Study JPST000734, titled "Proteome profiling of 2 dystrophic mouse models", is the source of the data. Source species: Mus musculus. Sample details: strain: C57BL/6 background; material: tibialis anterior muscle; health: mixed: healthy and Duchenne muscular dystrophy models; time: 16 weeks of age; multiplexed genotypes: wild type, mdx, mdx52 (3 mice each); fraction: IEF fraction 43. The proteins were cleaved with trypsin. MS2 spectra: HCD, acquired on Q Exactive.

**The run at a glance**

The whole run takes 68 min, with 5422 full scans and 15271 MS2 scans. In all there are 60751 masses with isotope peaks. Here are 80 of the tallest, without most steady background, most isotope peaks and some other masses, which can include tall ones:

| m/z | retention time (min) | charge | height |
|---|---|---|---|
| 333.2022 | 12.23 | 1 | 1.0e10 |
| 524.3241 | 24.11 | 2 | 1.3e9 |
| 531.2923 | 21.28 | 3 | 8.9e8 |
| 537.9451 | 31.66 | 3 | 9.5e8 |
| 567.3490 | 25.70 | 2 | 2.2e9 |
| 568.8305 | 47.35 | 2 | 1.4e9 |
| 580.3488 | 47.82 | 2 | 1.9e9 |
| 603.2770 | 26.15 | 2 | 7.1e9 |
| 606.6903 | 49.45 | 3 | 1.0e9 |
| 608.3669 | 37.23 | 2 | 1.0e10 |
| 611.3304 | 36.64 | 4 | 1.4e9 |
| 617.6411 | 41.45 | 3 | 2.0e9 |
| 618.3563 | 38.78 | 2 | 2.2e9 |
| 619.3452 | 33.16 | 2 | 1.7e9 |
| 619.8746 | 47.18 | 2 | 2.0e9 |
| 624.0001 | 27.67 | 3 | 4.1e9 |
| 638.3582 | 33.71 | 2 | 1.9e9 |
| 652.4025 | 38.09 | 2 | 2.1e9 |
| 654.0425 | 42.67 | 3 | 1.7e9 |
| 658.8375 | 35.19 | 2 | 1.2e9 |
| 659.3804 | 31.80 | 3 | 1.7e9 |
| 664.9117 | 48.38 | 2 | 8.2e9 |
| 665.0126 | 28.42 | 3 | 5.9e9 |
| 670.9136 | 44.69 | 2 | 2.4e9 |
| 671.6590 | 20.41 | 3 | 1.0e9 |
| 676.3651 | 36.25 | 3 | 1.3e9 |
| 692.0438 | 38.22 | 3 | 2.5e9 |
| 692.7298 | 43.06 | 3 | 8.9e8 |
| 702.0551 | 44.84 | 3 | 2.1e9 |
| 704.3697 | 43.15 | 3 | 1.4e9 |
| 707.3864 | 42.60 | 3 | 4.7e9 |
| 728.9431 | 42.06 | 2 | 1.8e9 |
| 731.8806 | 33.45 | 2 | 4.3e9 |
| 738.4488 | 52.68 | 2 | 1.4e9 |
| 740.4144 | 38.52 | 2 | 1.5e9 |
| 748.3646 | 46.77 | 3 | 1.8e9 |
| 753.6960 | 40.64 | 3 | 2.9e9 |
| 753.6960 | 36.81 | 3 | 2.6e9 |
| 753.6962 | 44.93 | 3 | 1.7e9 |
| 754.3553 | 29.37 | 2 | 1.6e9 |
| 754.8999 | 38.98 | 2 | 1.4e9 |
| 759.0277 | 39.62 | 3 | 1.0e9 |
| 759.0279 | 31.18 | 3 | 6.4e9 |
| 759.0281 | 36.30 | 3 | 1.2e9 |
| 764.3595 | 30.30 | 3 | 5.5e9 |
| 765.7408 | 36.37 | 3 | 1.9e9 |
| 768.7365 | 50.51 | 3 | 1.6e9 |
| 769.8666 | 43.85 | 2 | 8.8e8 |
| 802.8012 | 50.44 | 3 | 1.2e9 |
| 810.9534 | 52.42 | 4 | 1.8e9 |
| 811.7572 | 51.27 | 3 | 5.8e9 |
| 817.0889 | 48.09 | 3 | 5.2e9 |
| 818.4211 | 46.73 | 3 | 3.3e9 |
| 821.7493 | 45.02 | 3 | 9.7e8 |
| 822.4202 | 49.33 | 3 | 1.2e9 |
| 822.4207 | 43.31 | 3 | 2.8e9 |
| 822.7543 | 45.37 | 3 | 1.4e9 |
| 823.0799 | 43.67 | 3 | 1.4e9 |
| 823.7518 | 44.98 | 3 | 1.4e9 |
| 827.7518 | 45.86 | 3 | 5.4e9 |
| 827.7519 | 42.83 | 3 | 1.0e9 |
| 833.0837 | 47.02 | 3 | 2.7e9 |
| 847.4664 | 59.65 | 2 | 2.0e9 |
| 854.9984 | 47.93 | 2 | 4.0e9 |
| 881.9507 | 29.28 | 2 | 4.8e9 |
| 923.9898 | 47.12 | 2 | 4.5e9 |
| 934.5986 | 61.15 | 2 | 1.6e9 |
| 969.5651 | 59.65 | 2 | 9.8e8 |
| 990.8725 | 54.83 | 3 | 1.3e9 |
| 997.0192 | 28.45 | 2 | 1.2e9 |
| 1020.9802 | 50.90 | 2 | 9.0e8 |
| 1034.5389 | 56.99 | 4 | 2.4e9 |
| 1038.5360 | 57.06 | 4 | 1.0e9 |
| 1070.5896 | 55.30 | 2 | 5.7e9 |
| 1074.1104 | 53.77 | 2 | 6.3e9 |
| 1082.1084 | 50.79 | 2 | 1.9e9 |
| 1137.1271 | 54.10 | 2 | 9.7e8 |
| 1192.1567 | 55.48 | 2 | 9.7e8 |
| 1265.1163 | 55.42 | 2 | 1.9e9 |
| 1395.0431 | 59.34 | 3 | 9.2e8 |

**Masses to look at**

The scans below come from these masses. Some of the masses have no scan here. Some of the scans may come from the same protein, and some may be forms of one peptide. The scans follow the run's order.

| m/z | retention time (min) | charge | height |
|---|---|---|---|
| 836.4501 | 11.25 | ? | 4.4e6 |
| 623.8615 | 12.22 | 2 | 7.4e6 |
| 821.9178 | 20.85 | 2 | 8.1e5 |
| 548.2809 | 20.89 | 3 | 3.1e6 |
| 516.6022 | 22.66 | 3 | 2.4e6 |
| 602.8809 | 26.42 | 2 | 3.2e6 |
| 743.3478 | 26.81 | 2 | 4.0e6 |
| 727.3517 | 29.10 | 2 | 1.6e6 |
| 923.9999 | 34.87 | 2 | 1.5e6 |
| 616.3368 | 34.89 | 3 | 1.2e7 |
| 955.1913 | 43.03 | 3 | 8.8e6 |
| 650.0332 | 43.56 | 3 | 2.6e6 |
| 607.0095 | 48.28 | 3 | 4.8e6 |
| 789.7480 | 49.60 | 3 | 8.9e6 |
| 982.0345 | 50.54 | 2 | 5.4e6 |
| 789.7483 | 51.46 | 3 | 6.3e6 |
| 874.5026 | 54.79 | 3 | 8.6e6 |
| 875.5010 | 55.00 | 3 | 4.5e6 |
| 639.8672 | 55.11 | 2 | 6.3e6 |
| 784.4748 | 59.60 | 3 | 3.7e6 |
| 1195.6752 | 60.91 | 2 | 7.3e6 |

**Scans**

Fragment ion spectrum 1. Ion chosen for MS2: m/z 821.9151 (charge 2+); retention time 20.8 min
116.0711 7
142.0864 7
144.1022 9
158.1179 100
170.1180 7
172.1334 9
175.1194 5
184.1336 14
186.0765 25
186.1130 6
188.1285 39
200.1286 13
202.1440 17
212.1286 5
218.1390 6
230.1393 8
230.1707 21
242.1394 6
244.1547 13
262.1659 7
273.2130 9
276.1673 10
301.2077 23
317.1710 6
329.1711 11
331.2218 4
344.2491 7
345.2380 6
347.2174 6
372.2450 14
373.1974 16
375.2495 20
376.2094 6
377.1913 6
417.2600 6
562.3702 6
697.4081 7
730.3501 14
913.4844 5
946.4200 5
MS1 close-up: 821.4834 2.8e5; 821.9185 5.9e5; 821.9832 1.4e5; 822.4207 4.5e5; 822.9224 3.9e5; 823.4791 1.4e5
Annotated peaks: 175.1194 -> y1 +R | 276.1673 -> y2 +T | 730.3501 -> y6 | 946.4200 -> y8 +TD | 301.2077 -> b1 +[TMT6plex]-A | 372.2450 -> b2 +A | 697.4081 -> b5 +PLD | 913.4844 -> b7 +TD | 273.2130 -> a1 | 344.2491 -> a2 | 230.1707 -> cleaved tag
Potential peptides: {"[TMT6plex]-AAPLDTDHTSETR": "99%"}

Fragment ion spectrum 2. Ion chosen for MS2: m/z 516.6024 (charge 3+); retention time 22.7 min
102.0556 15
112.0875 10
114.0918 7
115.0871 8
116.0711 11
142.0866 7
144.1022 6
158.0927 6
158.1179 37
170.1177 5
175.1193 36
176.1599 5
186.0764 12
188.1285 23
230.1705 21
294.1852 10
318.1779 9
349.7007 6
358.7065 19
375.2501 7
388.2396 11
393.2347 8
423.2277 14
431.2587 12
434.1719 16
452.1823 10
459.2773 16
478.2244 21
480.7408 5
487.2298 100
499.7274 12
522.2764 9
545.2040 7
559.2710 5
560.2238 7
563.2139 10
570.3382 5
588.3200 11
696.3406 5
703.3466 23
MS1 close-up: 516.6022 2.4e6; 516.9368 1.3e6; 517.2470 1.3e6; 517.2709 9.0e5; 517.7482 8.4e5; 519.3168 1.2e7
Annotated peaks: 175.1193 -> y1 +R | 318.1779 -> y2 +E[Methyl] | 431.2587 -> y3 +L | 294.1852 -> y4²⁺ +R | 358.7065 -> y5²⁺ +E | 423.2277 -> y6²⁺ +E | 480.7408 -> y7²⁺ +D | 388.2396 -> b2 +[TMT6plex]-GT | 459.2773 -> b3 +A | 588.3200 -> b4 +E | 703.3466 -> b5 +D | 559.2710 -> b8²⁺ +EER | 158.0927 -> y1-NH3 | 570.3382 -> y4-NH3 | 349.7007 -> y5-H2O²⁺ | 102.0556 -> imm E | 112.0875 -> imm R-NH3 | 230.1705 -> cleaved tag
Potential peptides: {"[TMT6plex]-GTAEDEERLE[Methyl]R": "90%"}

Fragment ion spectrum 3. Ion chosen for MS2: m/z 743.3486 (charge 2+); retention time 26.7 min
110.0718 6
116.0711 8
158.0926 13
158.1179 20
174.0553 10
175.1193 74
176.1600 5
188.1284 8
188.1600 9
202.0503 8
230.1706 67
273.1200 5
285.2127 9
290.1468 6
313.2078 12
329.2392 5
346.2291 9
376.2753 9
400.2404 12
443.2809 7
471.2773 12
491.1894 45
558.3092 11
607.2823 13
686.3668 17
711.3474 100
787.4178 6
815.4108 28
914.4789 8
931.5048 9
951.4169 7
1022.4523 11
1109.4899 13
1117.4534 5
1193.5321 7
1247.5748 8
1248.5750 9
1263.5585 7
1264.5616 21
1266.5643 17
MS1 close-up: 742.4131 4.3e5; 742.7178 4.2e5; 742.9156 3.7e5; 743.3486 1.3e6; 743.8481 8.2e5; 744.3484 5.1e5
Annotated peaks: 175.1193 -> y1 +R | 290.1468 -> y2 +D | 607.2823 -> y4 +VW[Dioxidation] | 951.4169 -> y7 +SQE | 1022.4523 -> y8 +A | 1109.4899 -> y9 +S | 158.0926 -> y1-NH3 | 273.1200 -> y2-NH3 | 491.1894 -> y3-NH3 | 400.2404 -> b2-CH4SO | 471.2773 -> b3-CH4SO | 558.3092 -> b4-CH4SO | 686.3668 -> b5-CH4SO | 815.4108 -> b6-CH4SO | 914.4789 -> b7-CH4SO | 1247.5748 -> b9-CH4SO | 711.3474 -> precursor-CH4SO²⁺ | 230.1706 -> cleaved tag | 1248.5750 -> b9-CH4SO+i
Potential peptides: {"[TMT6plex]-M[Oxidation]SASQEVW[Dioxidation]DR": "90%"}

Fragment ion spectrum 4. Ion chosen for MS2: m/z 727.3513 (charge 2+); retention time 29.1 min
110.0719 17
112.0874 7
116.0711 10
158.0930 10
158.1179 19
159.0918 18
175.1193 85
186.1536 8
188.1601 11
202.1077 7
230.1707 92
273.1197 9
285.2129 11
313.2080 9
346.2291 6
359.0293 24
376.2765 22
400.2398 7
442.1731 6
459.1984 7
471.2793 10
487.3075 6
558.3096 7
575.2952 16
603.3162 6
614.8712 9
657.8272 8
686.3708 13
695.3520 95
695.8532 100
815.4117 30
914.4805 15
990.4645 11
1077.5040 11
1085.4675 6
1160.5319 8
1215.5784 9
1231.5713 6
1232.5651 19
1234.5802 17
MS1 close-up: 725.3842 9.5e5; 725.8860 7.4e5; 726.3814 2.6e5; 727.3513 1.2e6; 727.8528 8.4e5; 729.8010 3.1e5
Compared with scan 3, this peptide measures about 31.99 Da lighter. The peaks in common include scan 3's y1. Shifted by that mass: that scan's y4 to 575.2952, y8 to 990.4645, y9 to 1077.5040.
Annotated peaks: 175.1193 -> y1 +R | 575.2952 -> y4 +VWD | 990.4645 -> y8 | 1077.5040 -> y9 +S | 158.0930 -> y1-NH3 | 273.1197 -> y2-NH3 | 459.1984 -> y3-NH3 | 400.2398 -> b2-CH4SO | 471.2793 -> b3-CH4SO | 558.3096 -> b4-CH4SO | 686.3708 -> b5-CH4SO | 815.4117 -> b6-CH4SO | 914.4805 -> b7-CH4SO | 1215.5784 -> b9-CH4SO | 695.3520 -> precursor-CH4SO²⁺ | 112.0874 -> imm R-NH3 | 159.0918 -> imm W | 230.1707 -> cleaved tag | 695.8532 -> precursor-CH4SO²⁺+i
Potential peptides: {"[TMT6plex]-M[Oxidation]SASQEVWDR": "90%"}

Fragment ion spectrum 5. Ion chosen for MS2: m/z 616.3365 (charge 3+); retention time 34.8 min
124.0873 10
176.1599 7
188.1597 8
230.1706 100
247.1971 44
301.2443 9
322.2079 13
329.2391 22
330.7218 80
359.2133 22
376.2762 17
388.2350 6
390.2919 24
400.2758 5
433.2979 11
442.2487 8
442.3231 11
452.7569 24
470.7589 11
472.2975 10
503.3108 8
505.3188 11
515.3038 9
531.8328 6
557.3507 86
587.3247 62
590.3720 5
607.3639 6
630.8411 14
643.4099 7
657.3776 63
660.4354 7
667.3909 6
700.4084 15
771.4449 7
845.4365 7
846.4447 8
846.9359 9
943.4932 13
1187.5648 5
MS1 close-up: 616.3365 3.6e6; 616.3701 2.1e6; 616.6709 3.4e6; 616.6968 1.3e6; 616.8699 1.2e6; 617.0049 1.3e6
Annotated peaks: 376.2762 -> y1 +K[TMT6plex] | 660.4354 -> y3 +NR[Methyl] | 330.7218 -> y3²⁺ | 388.2350 -> y4²⁺ +D | 452.7569 -> y5²⁺ +E | 630.8411 -> y9²⁺ | 359.2133 -> b1 +[TMT6plex]-E | 472.2975 -> b2 +L | 587.3247 -> b3 +D | 700.4084 -> b4 +I | 771.4449 -> b5 +A | 943.4932 -> b7 +GD | 1187.5648 -> b9 +ED | 643.4099 -> y3-NH3 | 322.2079 -> y3-NH3²⁺ | 230.1706 -> cleaved tag
Potential peptides: {"[TMT6plex]-ELDIAGDEDNR[Methyl]K[TMT6plex]": "90%"}

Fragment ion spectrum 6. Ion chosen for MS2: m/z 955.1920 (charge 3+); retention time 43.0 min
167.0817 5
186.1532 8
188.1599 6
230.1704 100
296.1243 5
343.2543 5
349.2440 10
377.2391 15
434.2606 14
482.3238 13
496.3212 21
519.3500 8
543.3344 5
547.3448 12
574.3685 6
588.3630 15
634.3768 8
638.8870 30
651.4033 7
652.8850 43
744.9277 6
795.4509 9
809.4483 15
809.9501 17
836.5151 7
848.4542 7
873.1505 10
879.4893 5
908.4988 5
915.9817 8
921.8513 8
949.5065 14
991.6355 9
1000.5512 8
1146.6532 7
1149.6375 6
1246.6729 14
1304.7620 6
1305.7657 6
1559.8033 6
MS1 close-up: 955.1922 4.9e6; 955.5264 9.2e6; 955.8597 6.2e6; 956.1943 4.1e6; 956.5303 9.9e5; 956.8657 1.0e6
Annotated peaks: 848.4542 -> y4 | 949.5065 -> y5 +T | 1246.6729 -> y8 +PTV | 1559.8033 -> y11 +PSE | 377.2391 -> b1 +[TMT6plex]-F | 434.2606 -> b2 +G | 547.3448 -> b3 +L | 634.3768 -> b4 +S | 991.6355 -> b5 +K[TMT6plex] | 496.3212 -> b5²⁺ | 588.3630 -> b7²⁺ +PS | 1304.7620 -> b8 +E | 652.8850 -> b8²⁺ | 744.9277 -> b10²⁺ +PS | 809.4483 -> b11²⁺ +E | 908.4988 -> b13²⁺ +PT | 349.2440 -> a1 | 519.3500 -> a3 | 230.1704 -> cleaved tag | 809.9501 -> b11²⁺+i | 1305.7657 -> b8+i
Potential peptides: {"[TMT6plex]-FGLSK[TMT6plex]PSEPSEPTVTK[Succinyl]EDK[TMT6plex]": "90%"}

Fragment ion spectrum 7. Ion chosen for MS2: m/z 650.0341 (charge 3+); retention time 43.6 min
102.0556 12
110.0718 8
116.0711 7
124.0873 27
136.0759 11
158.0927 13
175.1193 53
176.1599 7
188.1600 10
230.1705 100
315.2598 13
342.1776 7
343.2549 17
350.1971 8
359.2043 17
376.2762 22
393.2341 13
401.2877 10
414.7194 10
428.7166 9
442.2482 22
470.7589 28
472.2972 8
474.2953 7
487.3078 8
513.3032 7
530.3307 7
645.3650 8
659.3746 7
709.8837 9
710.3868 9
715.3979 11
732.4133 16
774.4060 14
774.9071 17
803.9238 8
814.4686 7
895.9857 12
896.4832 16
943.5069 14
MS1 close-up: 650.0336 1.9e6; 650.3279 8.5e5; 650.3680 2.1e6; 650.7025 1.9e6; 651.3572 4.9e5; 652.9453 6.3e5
Annotated peaks: 175.1193 -> y1 +R | 401.2877 -> y3 +LL | 530.3307 -> y4 +E | 659.3746 -> y5 +E | 343.2549 -> b1 +[TMT6plex]-I | 474.2953 -> b2 +M | 645.3650 -> b7²⁺ | 709.8837 -> b8²⁺ +E | 774.4060 -> b9²⁺ +E | 158.0927 -> y1-NH3 | 513.3032 -> y4-NH3 | 315.2598 -> a1 | 102.0556 -> imm E | 230.1705 -> cleaved tag | 710.3868 -> b8²⁺+i | 774.9071 -> b9²⁺+i
Potential peptides: {"[TMT6plex]-IMAEK[TMT6plex]EEEELLR": "99%"}

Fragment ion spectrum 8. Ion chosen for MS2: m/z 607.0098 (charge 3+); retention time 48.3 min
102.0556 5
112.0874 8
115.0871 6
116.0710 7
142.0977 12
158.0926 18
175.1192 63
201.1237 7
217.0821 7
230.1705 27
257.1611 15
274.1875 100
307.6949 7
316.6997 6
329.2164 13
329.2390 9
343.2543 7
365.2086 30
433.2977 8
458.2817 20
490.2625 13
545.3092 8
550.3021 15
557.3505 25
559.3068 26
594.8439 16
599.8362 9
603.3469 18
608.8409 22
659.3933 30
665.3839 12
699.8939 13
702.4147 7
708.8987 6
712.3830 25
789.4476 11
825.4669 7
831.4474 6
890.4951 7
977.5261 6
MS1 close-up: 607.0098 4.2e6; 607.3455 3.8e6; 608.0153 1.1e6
Annotated peaks: 175.1192 -> y1 +R | 274.1875 -> y2 +V | 490.2625 -> y4 +SE | 603.3469 -> y5 +L | 702.4147 -> y6 +V | 789.4476 -> y7 +S | 890.4951 -> y8 +T | 977.5261 -> y9 +S | 343.2543 -> b1 +[TMT6plex]-L | 458.2817 -> b2 +D | 307.6949 -> b3²⁺ +R | 365.2086 -> b4²⁺ +D | 559.3068 -> b8²⁺ | 608.8409 -> b9²⁺ +V | 665.3839 -> b10²⁺ +L | 708.8987 -> b11²⁺ +S | 158.0926 -> y1-NH3 | 257.1611 -> y2-NH3 | 712.3830 -> b4-NH3 | 825.4669 -> b5-NH3 | 550.3021 -> b8-H2O²⁺ | 599.8362 -> b9-H2O²⁺ | 699.8939 -> b11-H2O²⁺ | 201.1237 -> int. LS | 217.0821 -> int. SE | 102.0556 -> imm E | 112.0874 -> imm R-NH3 | 230.1705 -> cleaved tag
Potential peptides: {"[TMT6plex]-LDRDLSTSVLSEVR": "99%"}

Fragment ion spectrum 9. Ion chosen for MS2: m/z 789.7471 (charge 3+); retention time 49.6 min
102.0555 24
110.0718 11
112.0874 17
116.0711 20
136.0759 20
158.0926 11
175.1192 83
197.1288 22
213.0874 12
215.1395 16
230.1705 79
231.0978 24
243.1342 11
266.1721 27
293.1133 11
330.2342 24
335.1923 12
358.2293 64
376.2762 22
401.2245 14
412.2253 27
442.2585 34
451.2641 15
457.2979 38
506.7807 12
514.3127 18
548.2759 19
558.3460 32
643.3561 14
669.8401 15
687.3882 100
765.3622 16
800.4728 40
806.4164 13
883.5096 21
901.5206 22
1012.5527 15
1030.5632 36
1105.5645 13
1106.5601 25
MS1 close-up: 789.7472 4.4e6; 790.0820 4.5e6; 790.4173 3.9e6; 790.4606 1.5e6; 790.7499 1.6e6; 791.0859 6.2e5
Annotated peaks: 175.1192 -> y1 +R | 266.1721 -> y4²⁺ +ISR | 412.2253 -> y6²⁺ +YE | 548.2759 -> y8²⁺ +E[Methyl]E | 358.2293 -> b1 +[TMT6plex]-Q | 457.2979 -> b2 +V | 558.3460 -> b3 +T | 687.3882 -> b4 +E | 800.4728 -> b5 +I | 901.5206 -> b6 +T | 1030.5632 -> b7 +E | 158.0926 -> y1-NH3 | 401.2245 -> y3-NH3 | 514.3127 -> y4-NH3 | 643.3561 -> y5-NH3 | 806.4164 -> y6-NH3 | 883.5096 -> b6-H2O | 1012.5527 -> b7-H2O | 330.2342 -> a1 | 197.1288 -> int. IT-H2O | 213.0874 -> int. TE-H2O | 215.1395 -> int. IT | 231.0978 -> int. TE | 243.1342 -> int. EI | 293.1133 -> int. EY | 102.0555 -> imm E | 112.0874 -> imm R-NH3 | 136.0759 -> imm Y | 230.1705 -> cleaved tag
Potential peptides: {"[TMT6plex]-QVTEITEIEE[Methyl]EYEISRR": "40%", "[TMT6plex]-QVTEITEIEEE[Methyl]YEISRR": "40%", "[TMT6plex]-QVTEITEIE[Methyl]EEYEISRR": "10%"}

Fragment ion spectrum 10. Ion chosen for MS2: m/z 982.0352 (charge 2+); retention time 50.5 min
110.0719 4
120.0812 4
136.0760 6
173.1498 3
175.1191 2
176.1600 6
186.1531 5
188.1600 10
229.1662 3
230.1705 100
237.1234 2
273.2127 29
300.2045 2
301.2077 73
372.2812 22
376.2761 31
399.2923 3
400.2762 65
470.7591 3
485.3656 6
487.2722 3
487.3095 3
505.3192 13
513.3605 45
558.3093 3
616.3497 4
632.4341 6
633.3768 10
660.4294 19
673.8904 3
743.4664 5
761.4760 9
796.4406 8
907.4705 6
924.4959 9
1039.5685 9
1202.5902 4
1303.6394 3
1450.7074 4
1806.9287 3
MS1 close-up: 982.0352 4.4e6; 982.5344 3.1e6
Annotated peaks: 376.2761 -> y1 +K[TMT6plex] | 505.3192 -> y2 +E | 633.3768 -> y3 +Q | 796.4406 -> y4 +Y | 924.4959 -> y5 +Q | 1202.5902 -> y7 +YD | 1303.6394 -> y8 +T | 1450.7074 -> y9 +F | 301.2077 -> b1 +[TMT6plex]-A | 400.2762 -> b2 +V | 513.3605 -> b3 +L | 660.4294 -> b4 +F | 761.4760 -> b5 +T | 1039.5685 -> b7 +YD | 487.3095 -> y2-H2O | 616.3497 -> y3-NH3 | 907.4705 -> y5-NH3 | 743.4664 -> b5-H2O | 273.2127 -> a1 | 372.2812 -> a2 | 485.3656 -> a3 | 632.4341 -> a4 | 120.0812 -> imm F | 136.0760 -> imm Y | 230.1705 -> cleaved tag
Potential peptides: {"[TMT6plex]-AVLFTYDQYQEK[TMT6plex]": "99%"}

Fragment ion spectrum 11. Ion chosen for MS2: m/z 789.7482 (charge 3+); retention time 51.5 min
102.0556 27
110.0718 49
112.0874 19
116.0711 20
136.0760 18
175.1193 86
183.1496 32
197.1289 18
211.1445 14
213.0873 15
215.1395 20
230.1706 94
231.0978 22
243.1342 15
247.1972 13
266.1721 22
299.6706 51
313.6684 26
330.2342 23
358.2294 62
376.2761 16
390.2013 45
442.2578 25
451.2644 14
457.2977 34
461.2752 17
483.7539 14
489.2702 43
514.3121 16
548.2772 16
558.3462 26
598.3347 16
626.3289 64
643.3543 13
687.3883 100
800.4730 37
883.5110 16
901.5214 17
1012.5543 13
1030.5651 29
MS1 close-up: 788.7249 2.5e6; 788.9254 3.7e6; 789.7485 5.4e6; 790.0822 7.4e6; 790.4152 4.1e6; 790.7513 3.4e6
Annotated peaks: 175.1193 -> y1 +R | 266.1721 -> y4²⁺ +ISR | 483.7539 -> y7²⁺ +E[Methyl]YE | 548.2772 -> y8²⁺ +E | 358.2294 -> b1 +[TMT6plex]-Q | 457.2977 -> b2 +V | 558.3462 -> b3 +T | 687.3883 -> b4 +E | 800.4730 -> b5 +I | 901.5214 -> b6 +T | 1030.5651 -> b7 +E | 514.3121 -> y4-NH3 | 643.3543 -> y5-NH3 | 883.5110 -> b6-H2O | 1012.5543 -> b7-H2O | 330.2342 -> a1 | 197.1289 -> int. IT-H2O | 213.0873 -> int. TE-H2O | 215.1395 -> int. IT | 231.0978 -> int. TE | 243.1342 -> int. EI | 102.0556 -> imm E | 112.0874 -> imm R-NH3 | 136.0760 -> imm Y | 230.1706 -> cleaved tag
Potential peptides: {"[TMT6plex]-QVTEITEIEEE[Methyl]YEISRR": "50%", "[TMT6plex]-QVTEITEIEE[Methyl]EYEISRR": "20%", "[TMT6plex]-QVTEITEIEEEYE[Methyl]ISRR": "10%", "[TMT6plex]-QVTEITEIE[Methyl]EEYEISRR": "5%"}

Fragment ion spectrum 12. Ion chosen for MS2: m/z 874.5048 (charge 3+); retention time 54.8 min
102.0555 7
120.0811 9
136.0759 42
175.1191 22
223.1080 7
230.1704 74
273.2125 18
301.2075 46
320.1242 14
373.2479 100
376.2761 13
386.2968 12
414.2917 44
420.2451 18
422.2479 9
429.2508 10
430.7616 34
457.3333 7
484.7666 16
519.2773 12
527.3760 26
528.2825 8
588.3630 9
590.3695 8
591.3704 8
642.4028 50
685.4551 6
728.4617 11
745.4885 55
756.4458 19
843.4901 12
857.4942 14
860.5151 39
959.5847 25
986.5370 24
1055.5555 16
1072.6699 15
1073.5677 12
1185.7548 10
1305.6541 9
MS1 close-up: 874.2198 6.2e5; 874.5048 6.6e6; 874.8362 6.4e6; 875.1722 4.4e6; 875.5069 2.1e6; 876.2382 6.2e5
Annotated peaks: 175.1191 -> y1 +R | 745.4885 -> y4 +K[TMT6plex]VN | 373.2479 -> y4²⁺ | 860.5151 -> y5 +D | 430.7616 -> y5²⁺ | 959.5847 -> y6 +V | 1072.6699 -> y7 +I | 1185.7548 -> y8 +L | 301.2075 -> b1 +[TMT6plex]-A | 414.2917 -> b2 +I | 527.3760 -> b3 +I | 642.4028 -> b4 +D | 756.4458 -> b5 +N | 857.4942 -> b6 +T | 986.5370 -> b7 +E | 1073.5677 -> b8 +S | 728.4617 -> y4-NH3 | 843.4901 -> y5-NH3 | 422.2479 -> y5-NH3²⁺ | 1055.5555 -> b8-H2O | 1305.6541 -> b10-H2O | 273.2125 -> a1 | 386.2968 -> a2 | 457.3333 -> int. K[TMT6plex]V | 102.0555 -> imm E | 136.0759 -> imm Y | 230.1704 -> cleaved tag
Potential peptides: {"[TMT6plex]-AIIDNTESYSLLIVDK[TMT6plex]VNR": "99%"}

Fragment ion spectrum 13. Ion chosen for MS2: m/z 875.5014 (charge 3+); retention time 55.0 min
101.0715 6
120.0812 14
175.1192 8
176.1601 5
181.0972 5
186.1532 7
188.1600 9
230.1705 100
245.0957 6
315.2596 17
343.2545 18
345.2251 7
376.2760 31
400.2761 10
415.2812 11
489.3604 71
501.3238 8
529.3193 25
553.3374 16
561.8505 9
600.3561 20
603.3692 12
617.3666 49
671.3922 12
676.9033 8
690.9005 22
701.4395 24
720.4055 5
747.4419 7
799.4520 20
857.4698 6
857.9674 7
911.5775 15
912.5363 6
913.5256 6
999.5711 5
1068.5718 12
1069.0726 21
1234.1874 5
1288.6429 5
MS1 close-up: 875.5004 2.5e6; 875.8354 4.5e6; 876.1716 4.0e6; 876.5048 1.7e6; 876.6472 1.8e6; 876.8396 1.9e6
Annotated peaks: 376.2760 -> y1 +K[TMT6plex] | 489.3604 -> y2 +I | 701.4395 -> y4 +PD | 911.5775 -> y6 +PL | 913.5256 -> y14²⁺ | 343.2545 -> b1 +[TMT6plex]-L | 400.2761 -> b2 +G | 529.3193 -> b3 +E | 600.3561 -> b4 +A | 671.3922 -> b5 +A | 799.4520 -> b6 +Q | 912.5363 -> b7 +L | 999.5711 -> b8 +S | 1288.6429 -> b10 +C[Carbamidomethyl]Q[Deamidated] | 857.4698 -> b14²⁺ | 1068.5718 -> b18²⁺ | 315.2596 -> a1 | 501.3238 -> a3 | 101.0715 -> imm Q | 230.1705 -> cleaved tag | 857.9674 -> b14²⁺+i | 1069.0726 -> b18²⁺+i
Potential peptides: {"[TMT6plex]-LGEAAQLSC[Carbamidomethyl]Q[Deamidated]IVGRPLPDIK[TMT6plex]": "98%"}

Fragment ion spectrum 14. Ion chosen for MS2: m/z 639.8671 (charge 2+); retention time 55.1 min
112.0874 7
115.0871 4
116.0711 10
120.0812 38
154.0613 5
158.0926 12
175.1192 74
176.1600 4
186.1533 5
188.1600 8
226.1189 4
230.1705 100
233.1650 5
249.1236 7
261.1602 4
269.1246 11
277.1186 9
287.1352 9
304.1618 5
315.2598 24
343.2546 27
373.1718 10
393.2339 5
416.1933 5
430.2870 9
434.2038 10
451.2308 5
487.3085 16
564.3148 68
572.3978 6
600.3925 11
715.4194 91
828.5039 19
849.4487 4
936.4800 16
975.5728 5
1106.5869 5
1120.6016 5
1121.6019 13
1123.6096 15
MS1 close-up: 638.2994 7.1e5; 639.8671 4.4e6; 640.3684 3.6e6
Annotated peaks: 175.1192 -> y1 +R | 304.1618 -> y2 +E | 451.2308 -> y3 +F | 564.3148 -> y4 +I | 849.4487 -> y7 +GLD | 936.4800 -> y8 +S | 343.2546 -> b1 +[TMT6plex]-I | 430.2870 -> b2 +S | 487.3085 -> b3 +G | 600.3925 -> b4 +L | 715.4194 -> b5 +D | 828.5039 -> b6 +I | 975.5728 -> b7 +F | 158.0926 -> y1-NH3 | 287.1352 -> y2-NH3 | 434.2038 -> y3-NH3 | 315.2598 -> a1 | 572.3978 -> a4 | 233.1650 -> int. IF-CO | 249.1236 -> int. FE-CO | 261.1602 -> int. IF | 277.1186 -> int. FE | 373.1718 -> int. SGLD | 112.0874 -> imm R-NH3 | 120.0812 -> imm F | 230.1705 -> cleaved tag
Potential peptides: {"[TMT6plex]-ISGLDIFER": "99%"}

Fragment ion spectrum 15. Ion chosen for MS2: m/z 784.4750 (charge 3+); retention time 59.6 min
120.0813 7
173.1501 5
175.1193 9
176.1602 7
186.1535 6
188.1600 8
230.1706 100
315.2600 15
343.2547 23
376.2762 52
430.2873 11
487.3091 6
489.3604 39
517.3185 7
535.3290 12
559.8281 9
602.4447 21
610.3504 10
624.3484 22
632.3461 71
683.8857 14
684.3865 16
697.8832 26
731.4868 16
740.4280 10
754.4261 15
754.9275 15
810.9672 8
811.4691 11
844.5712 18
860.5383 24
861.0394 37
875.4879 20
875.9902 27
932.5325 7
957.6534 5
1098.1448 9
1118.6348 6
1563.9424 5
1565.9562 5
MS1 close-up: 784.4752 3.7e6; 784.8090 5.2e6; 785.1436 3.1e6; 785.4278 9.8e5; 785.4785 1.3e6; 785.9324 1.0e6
Annotated peaks: 376.2762 -> y1 +K[TMT6plex] | 489.3604 -> y2 +L | 602.4447 -> y3 +I | 731.4868 -> y4 +E | 844.5712 -> y5 +L | 957.6534 -> y6 +I | 860.5383 -> y10²⁺ | 343.2547 -> b1 +[TMT6plex]-L | 430.2873 -> b2 +S | 517.3185 -> b3 +S | 632.3461 -> b4 +N[Deamidated] | 559.8281 -> b6²⁺ +K[TMT6plex]E | 624.3484 -> b7²⁺ +E | 697.8832 -> b8²⁺ +F | 754.4261 -> b9²⁺ +I | 810.9672 -> b10²⁺ +L | 875.4879 -> b11²⁺ +E | 315.2600 -> a1 | 487.3091 -> int. K[TMT6plex]E | 120.0813 -> imm F | 230.1706 -> cleaved tag | 754.9275 -> b9²⁺+i | 811.4691 -> b10²⁺+i | 861.0394 -> y10²⁺+i | 875.9902 -> b11²⁺+i
Potential peptides: {"[TMT6plex]-LSSN[Deamidated]K[TMT6plex]EEFILEILK[TMT6plex]": "99%"}

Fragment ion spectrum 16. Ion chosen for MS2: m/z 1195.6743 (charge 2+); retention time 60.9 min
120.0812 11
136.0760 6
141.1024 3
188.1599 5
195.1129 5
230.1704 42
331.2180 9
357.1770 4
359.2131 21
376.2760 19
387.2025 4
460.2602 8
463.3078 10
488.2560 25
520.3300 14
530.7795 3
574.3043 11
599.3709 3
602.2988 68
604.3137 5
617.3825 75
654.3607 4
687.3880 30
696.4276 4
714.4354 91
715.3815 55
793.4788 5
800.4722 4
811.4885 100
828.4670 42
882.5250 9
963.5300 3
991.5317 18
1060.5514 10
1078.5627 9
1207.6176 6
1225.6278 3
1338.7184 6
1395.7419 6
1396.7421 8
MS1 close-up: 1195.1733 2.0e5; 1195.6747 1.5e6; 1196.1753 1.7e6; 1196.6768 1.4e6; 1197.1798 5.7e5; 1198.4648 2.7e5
Annotated peaks: 376.2760 -> y1 +K[TMT6plex] | 463.3078 -> y2 +S | 520.3300 -> y3 +G | 617.3825 -> y4 +P | 714.4354 -> y5 +P | 811.4885 -> y6 +P | 882.5250 -> y7 +A | 359.2131 -> b1 +[TMT6plex]-E | 488.2560 -> b2 +E | 602.2988 -> b3 +N | 715.3815 -> b4 +I | 828.4670 -> b5 +I | 991.5317 -> b6 +Y | 1078.5627 -> b7 +S | 1225.6278 -> b8 +F | 1338.7184 -> b9 +L | 1395.7419 -> b10 +G | 599.3709 -> y4-H2O | 696.4276 -> y5-H2O | 793.4788 -> y6-H2O | 1060.5514 -> b7-H2O | 1207.6176 -> b8-H2O | 331.2180 -> a1 | 460.2602 -> a2 | 574.3043 -> a3 | 687.3880 -> a4 | 800.4722 -> a5 | 963.5300 -> a6 | 195.1129 -> int. PP | 357.1770 -> int. ENI | 120.0812 -> imm F | 136.0760 -> imm Y | 230.1704 -> cleaved tag | 1396.7421 -> b10+i
Potential peptides: {"[TMT6plex]-EENIIYSFLGLAPPPGSK[TMT6plex]": "99%"}

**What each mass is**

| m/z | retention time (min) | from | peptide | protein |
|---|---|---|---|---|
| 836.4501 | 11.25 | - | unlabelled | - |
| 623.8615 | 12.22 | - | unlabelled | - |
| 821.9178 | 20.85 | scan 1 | [TMT6plex]-AAPLDTDHTSETR | a variant or close relative of Cmya5 |
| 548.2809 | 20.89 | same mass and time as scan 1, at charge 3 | [TMT6plex]-AAPLDTDHTSETR | a variant or close relative of Cmya5 |
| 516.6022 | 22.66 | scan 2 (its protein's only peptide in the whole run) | [TMT6plex]-GTAEDEERLE[Methyl]R | Carnmt1 (rests on one peptide) |
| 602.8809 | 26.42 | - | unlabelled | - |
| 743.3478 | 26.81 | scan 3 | [TMT6plex]-M[Oxidation]SASQEVW[Dioxidation]DR | Cmya5 |
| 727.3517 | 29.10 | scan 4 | [TMT6plex]-M[Oxidation]SASQEVWDR | Cmya5 |
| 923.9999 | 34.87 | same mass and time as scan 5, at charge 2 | [TMT6plex]-ELDIAGDEDNR[Methyl]K[TMT6plex] | Sh3bgr |
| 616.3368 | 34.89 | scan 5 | [TMT6plex]-ELDIAGDEDNR[Methyl]K[TMT6plex] | Sh3bgr |
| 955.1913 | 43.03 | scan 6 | [TMT6plex]-FGLSK[TMT6plex]PSEPSEPTVTK[Succinyl]EDK[TMT6plex] | Ttn |
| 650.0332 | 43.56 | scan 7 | [TMT6plex]-IMAEK[TMT6plex]EEEELLR | Ttn |
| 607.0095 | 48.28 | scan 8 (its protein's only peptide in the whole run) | [TMT6plex]-LDRDLSTSVLSEVR | Irgm1 (rests on one peptide) |
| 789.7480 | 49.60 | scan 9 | [TMT6plex]-QVTEITEIEE[Methyl]EYEISRR (site uncertain) | Ttn |
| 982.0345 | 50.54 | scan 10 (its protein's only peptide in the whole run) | [TMT6plex]-AVLFTYDQYQEK[TMT6plex] | Adipoq (rests on one peptide) |
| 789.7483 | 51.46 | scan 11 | [TMT6plex]-QVTEITEIEEE[Methyl]YEISRR (site uncertain) | Ttn |
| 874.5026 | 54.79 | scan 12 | [TMT6plex]-AIIDNTESYSLLIVDK[TMT6plex]VNR | Ttn |
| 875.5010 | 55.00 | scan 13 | [TMT6plex]-LGEAAQLSC[Carbamidomethyl]Q[Deamidated]IVGRPLPDIK[TMT6plex] | Ttn |
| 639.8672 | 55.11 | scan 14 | [TMT6plex]-ISGLDIFER | Ttn |
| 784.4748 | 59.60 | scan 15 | [TMT6plex]-LSSN[Deamidated]K[TMT6plex]EEFILEILK[TMT6plex] | Ttn |
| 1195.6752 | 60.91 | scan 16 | [TMT6plex]-EENIIYSFLGLAPPPGSK[TMT6plex] | Sh3bgr |

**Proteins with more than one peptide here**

- Scans 1, 3 and 4: 2 peptides of Cardiomyopathy-associated protein 5 (Cmya5, Q70KF4) or of its close relatives.
- Scans 5 and 16: 2 peptides of SH3 domain-binding glutamic acid-rich protein (Sh3bgr, Q9WUZ7). These scans cover residues 36-47 and 87-104 of its 214 residues.
- Scans 6, 7, 9, 11, 12, 13, 14 and 15: 7 peptides of Titin (Ttn, A2ASS6). These scans cover residues 31280-31298, 32335-32354, 32989-33007, 33116-33124, 33985-33996, 34029-34045 and 34689-34702 of its 35213 residues.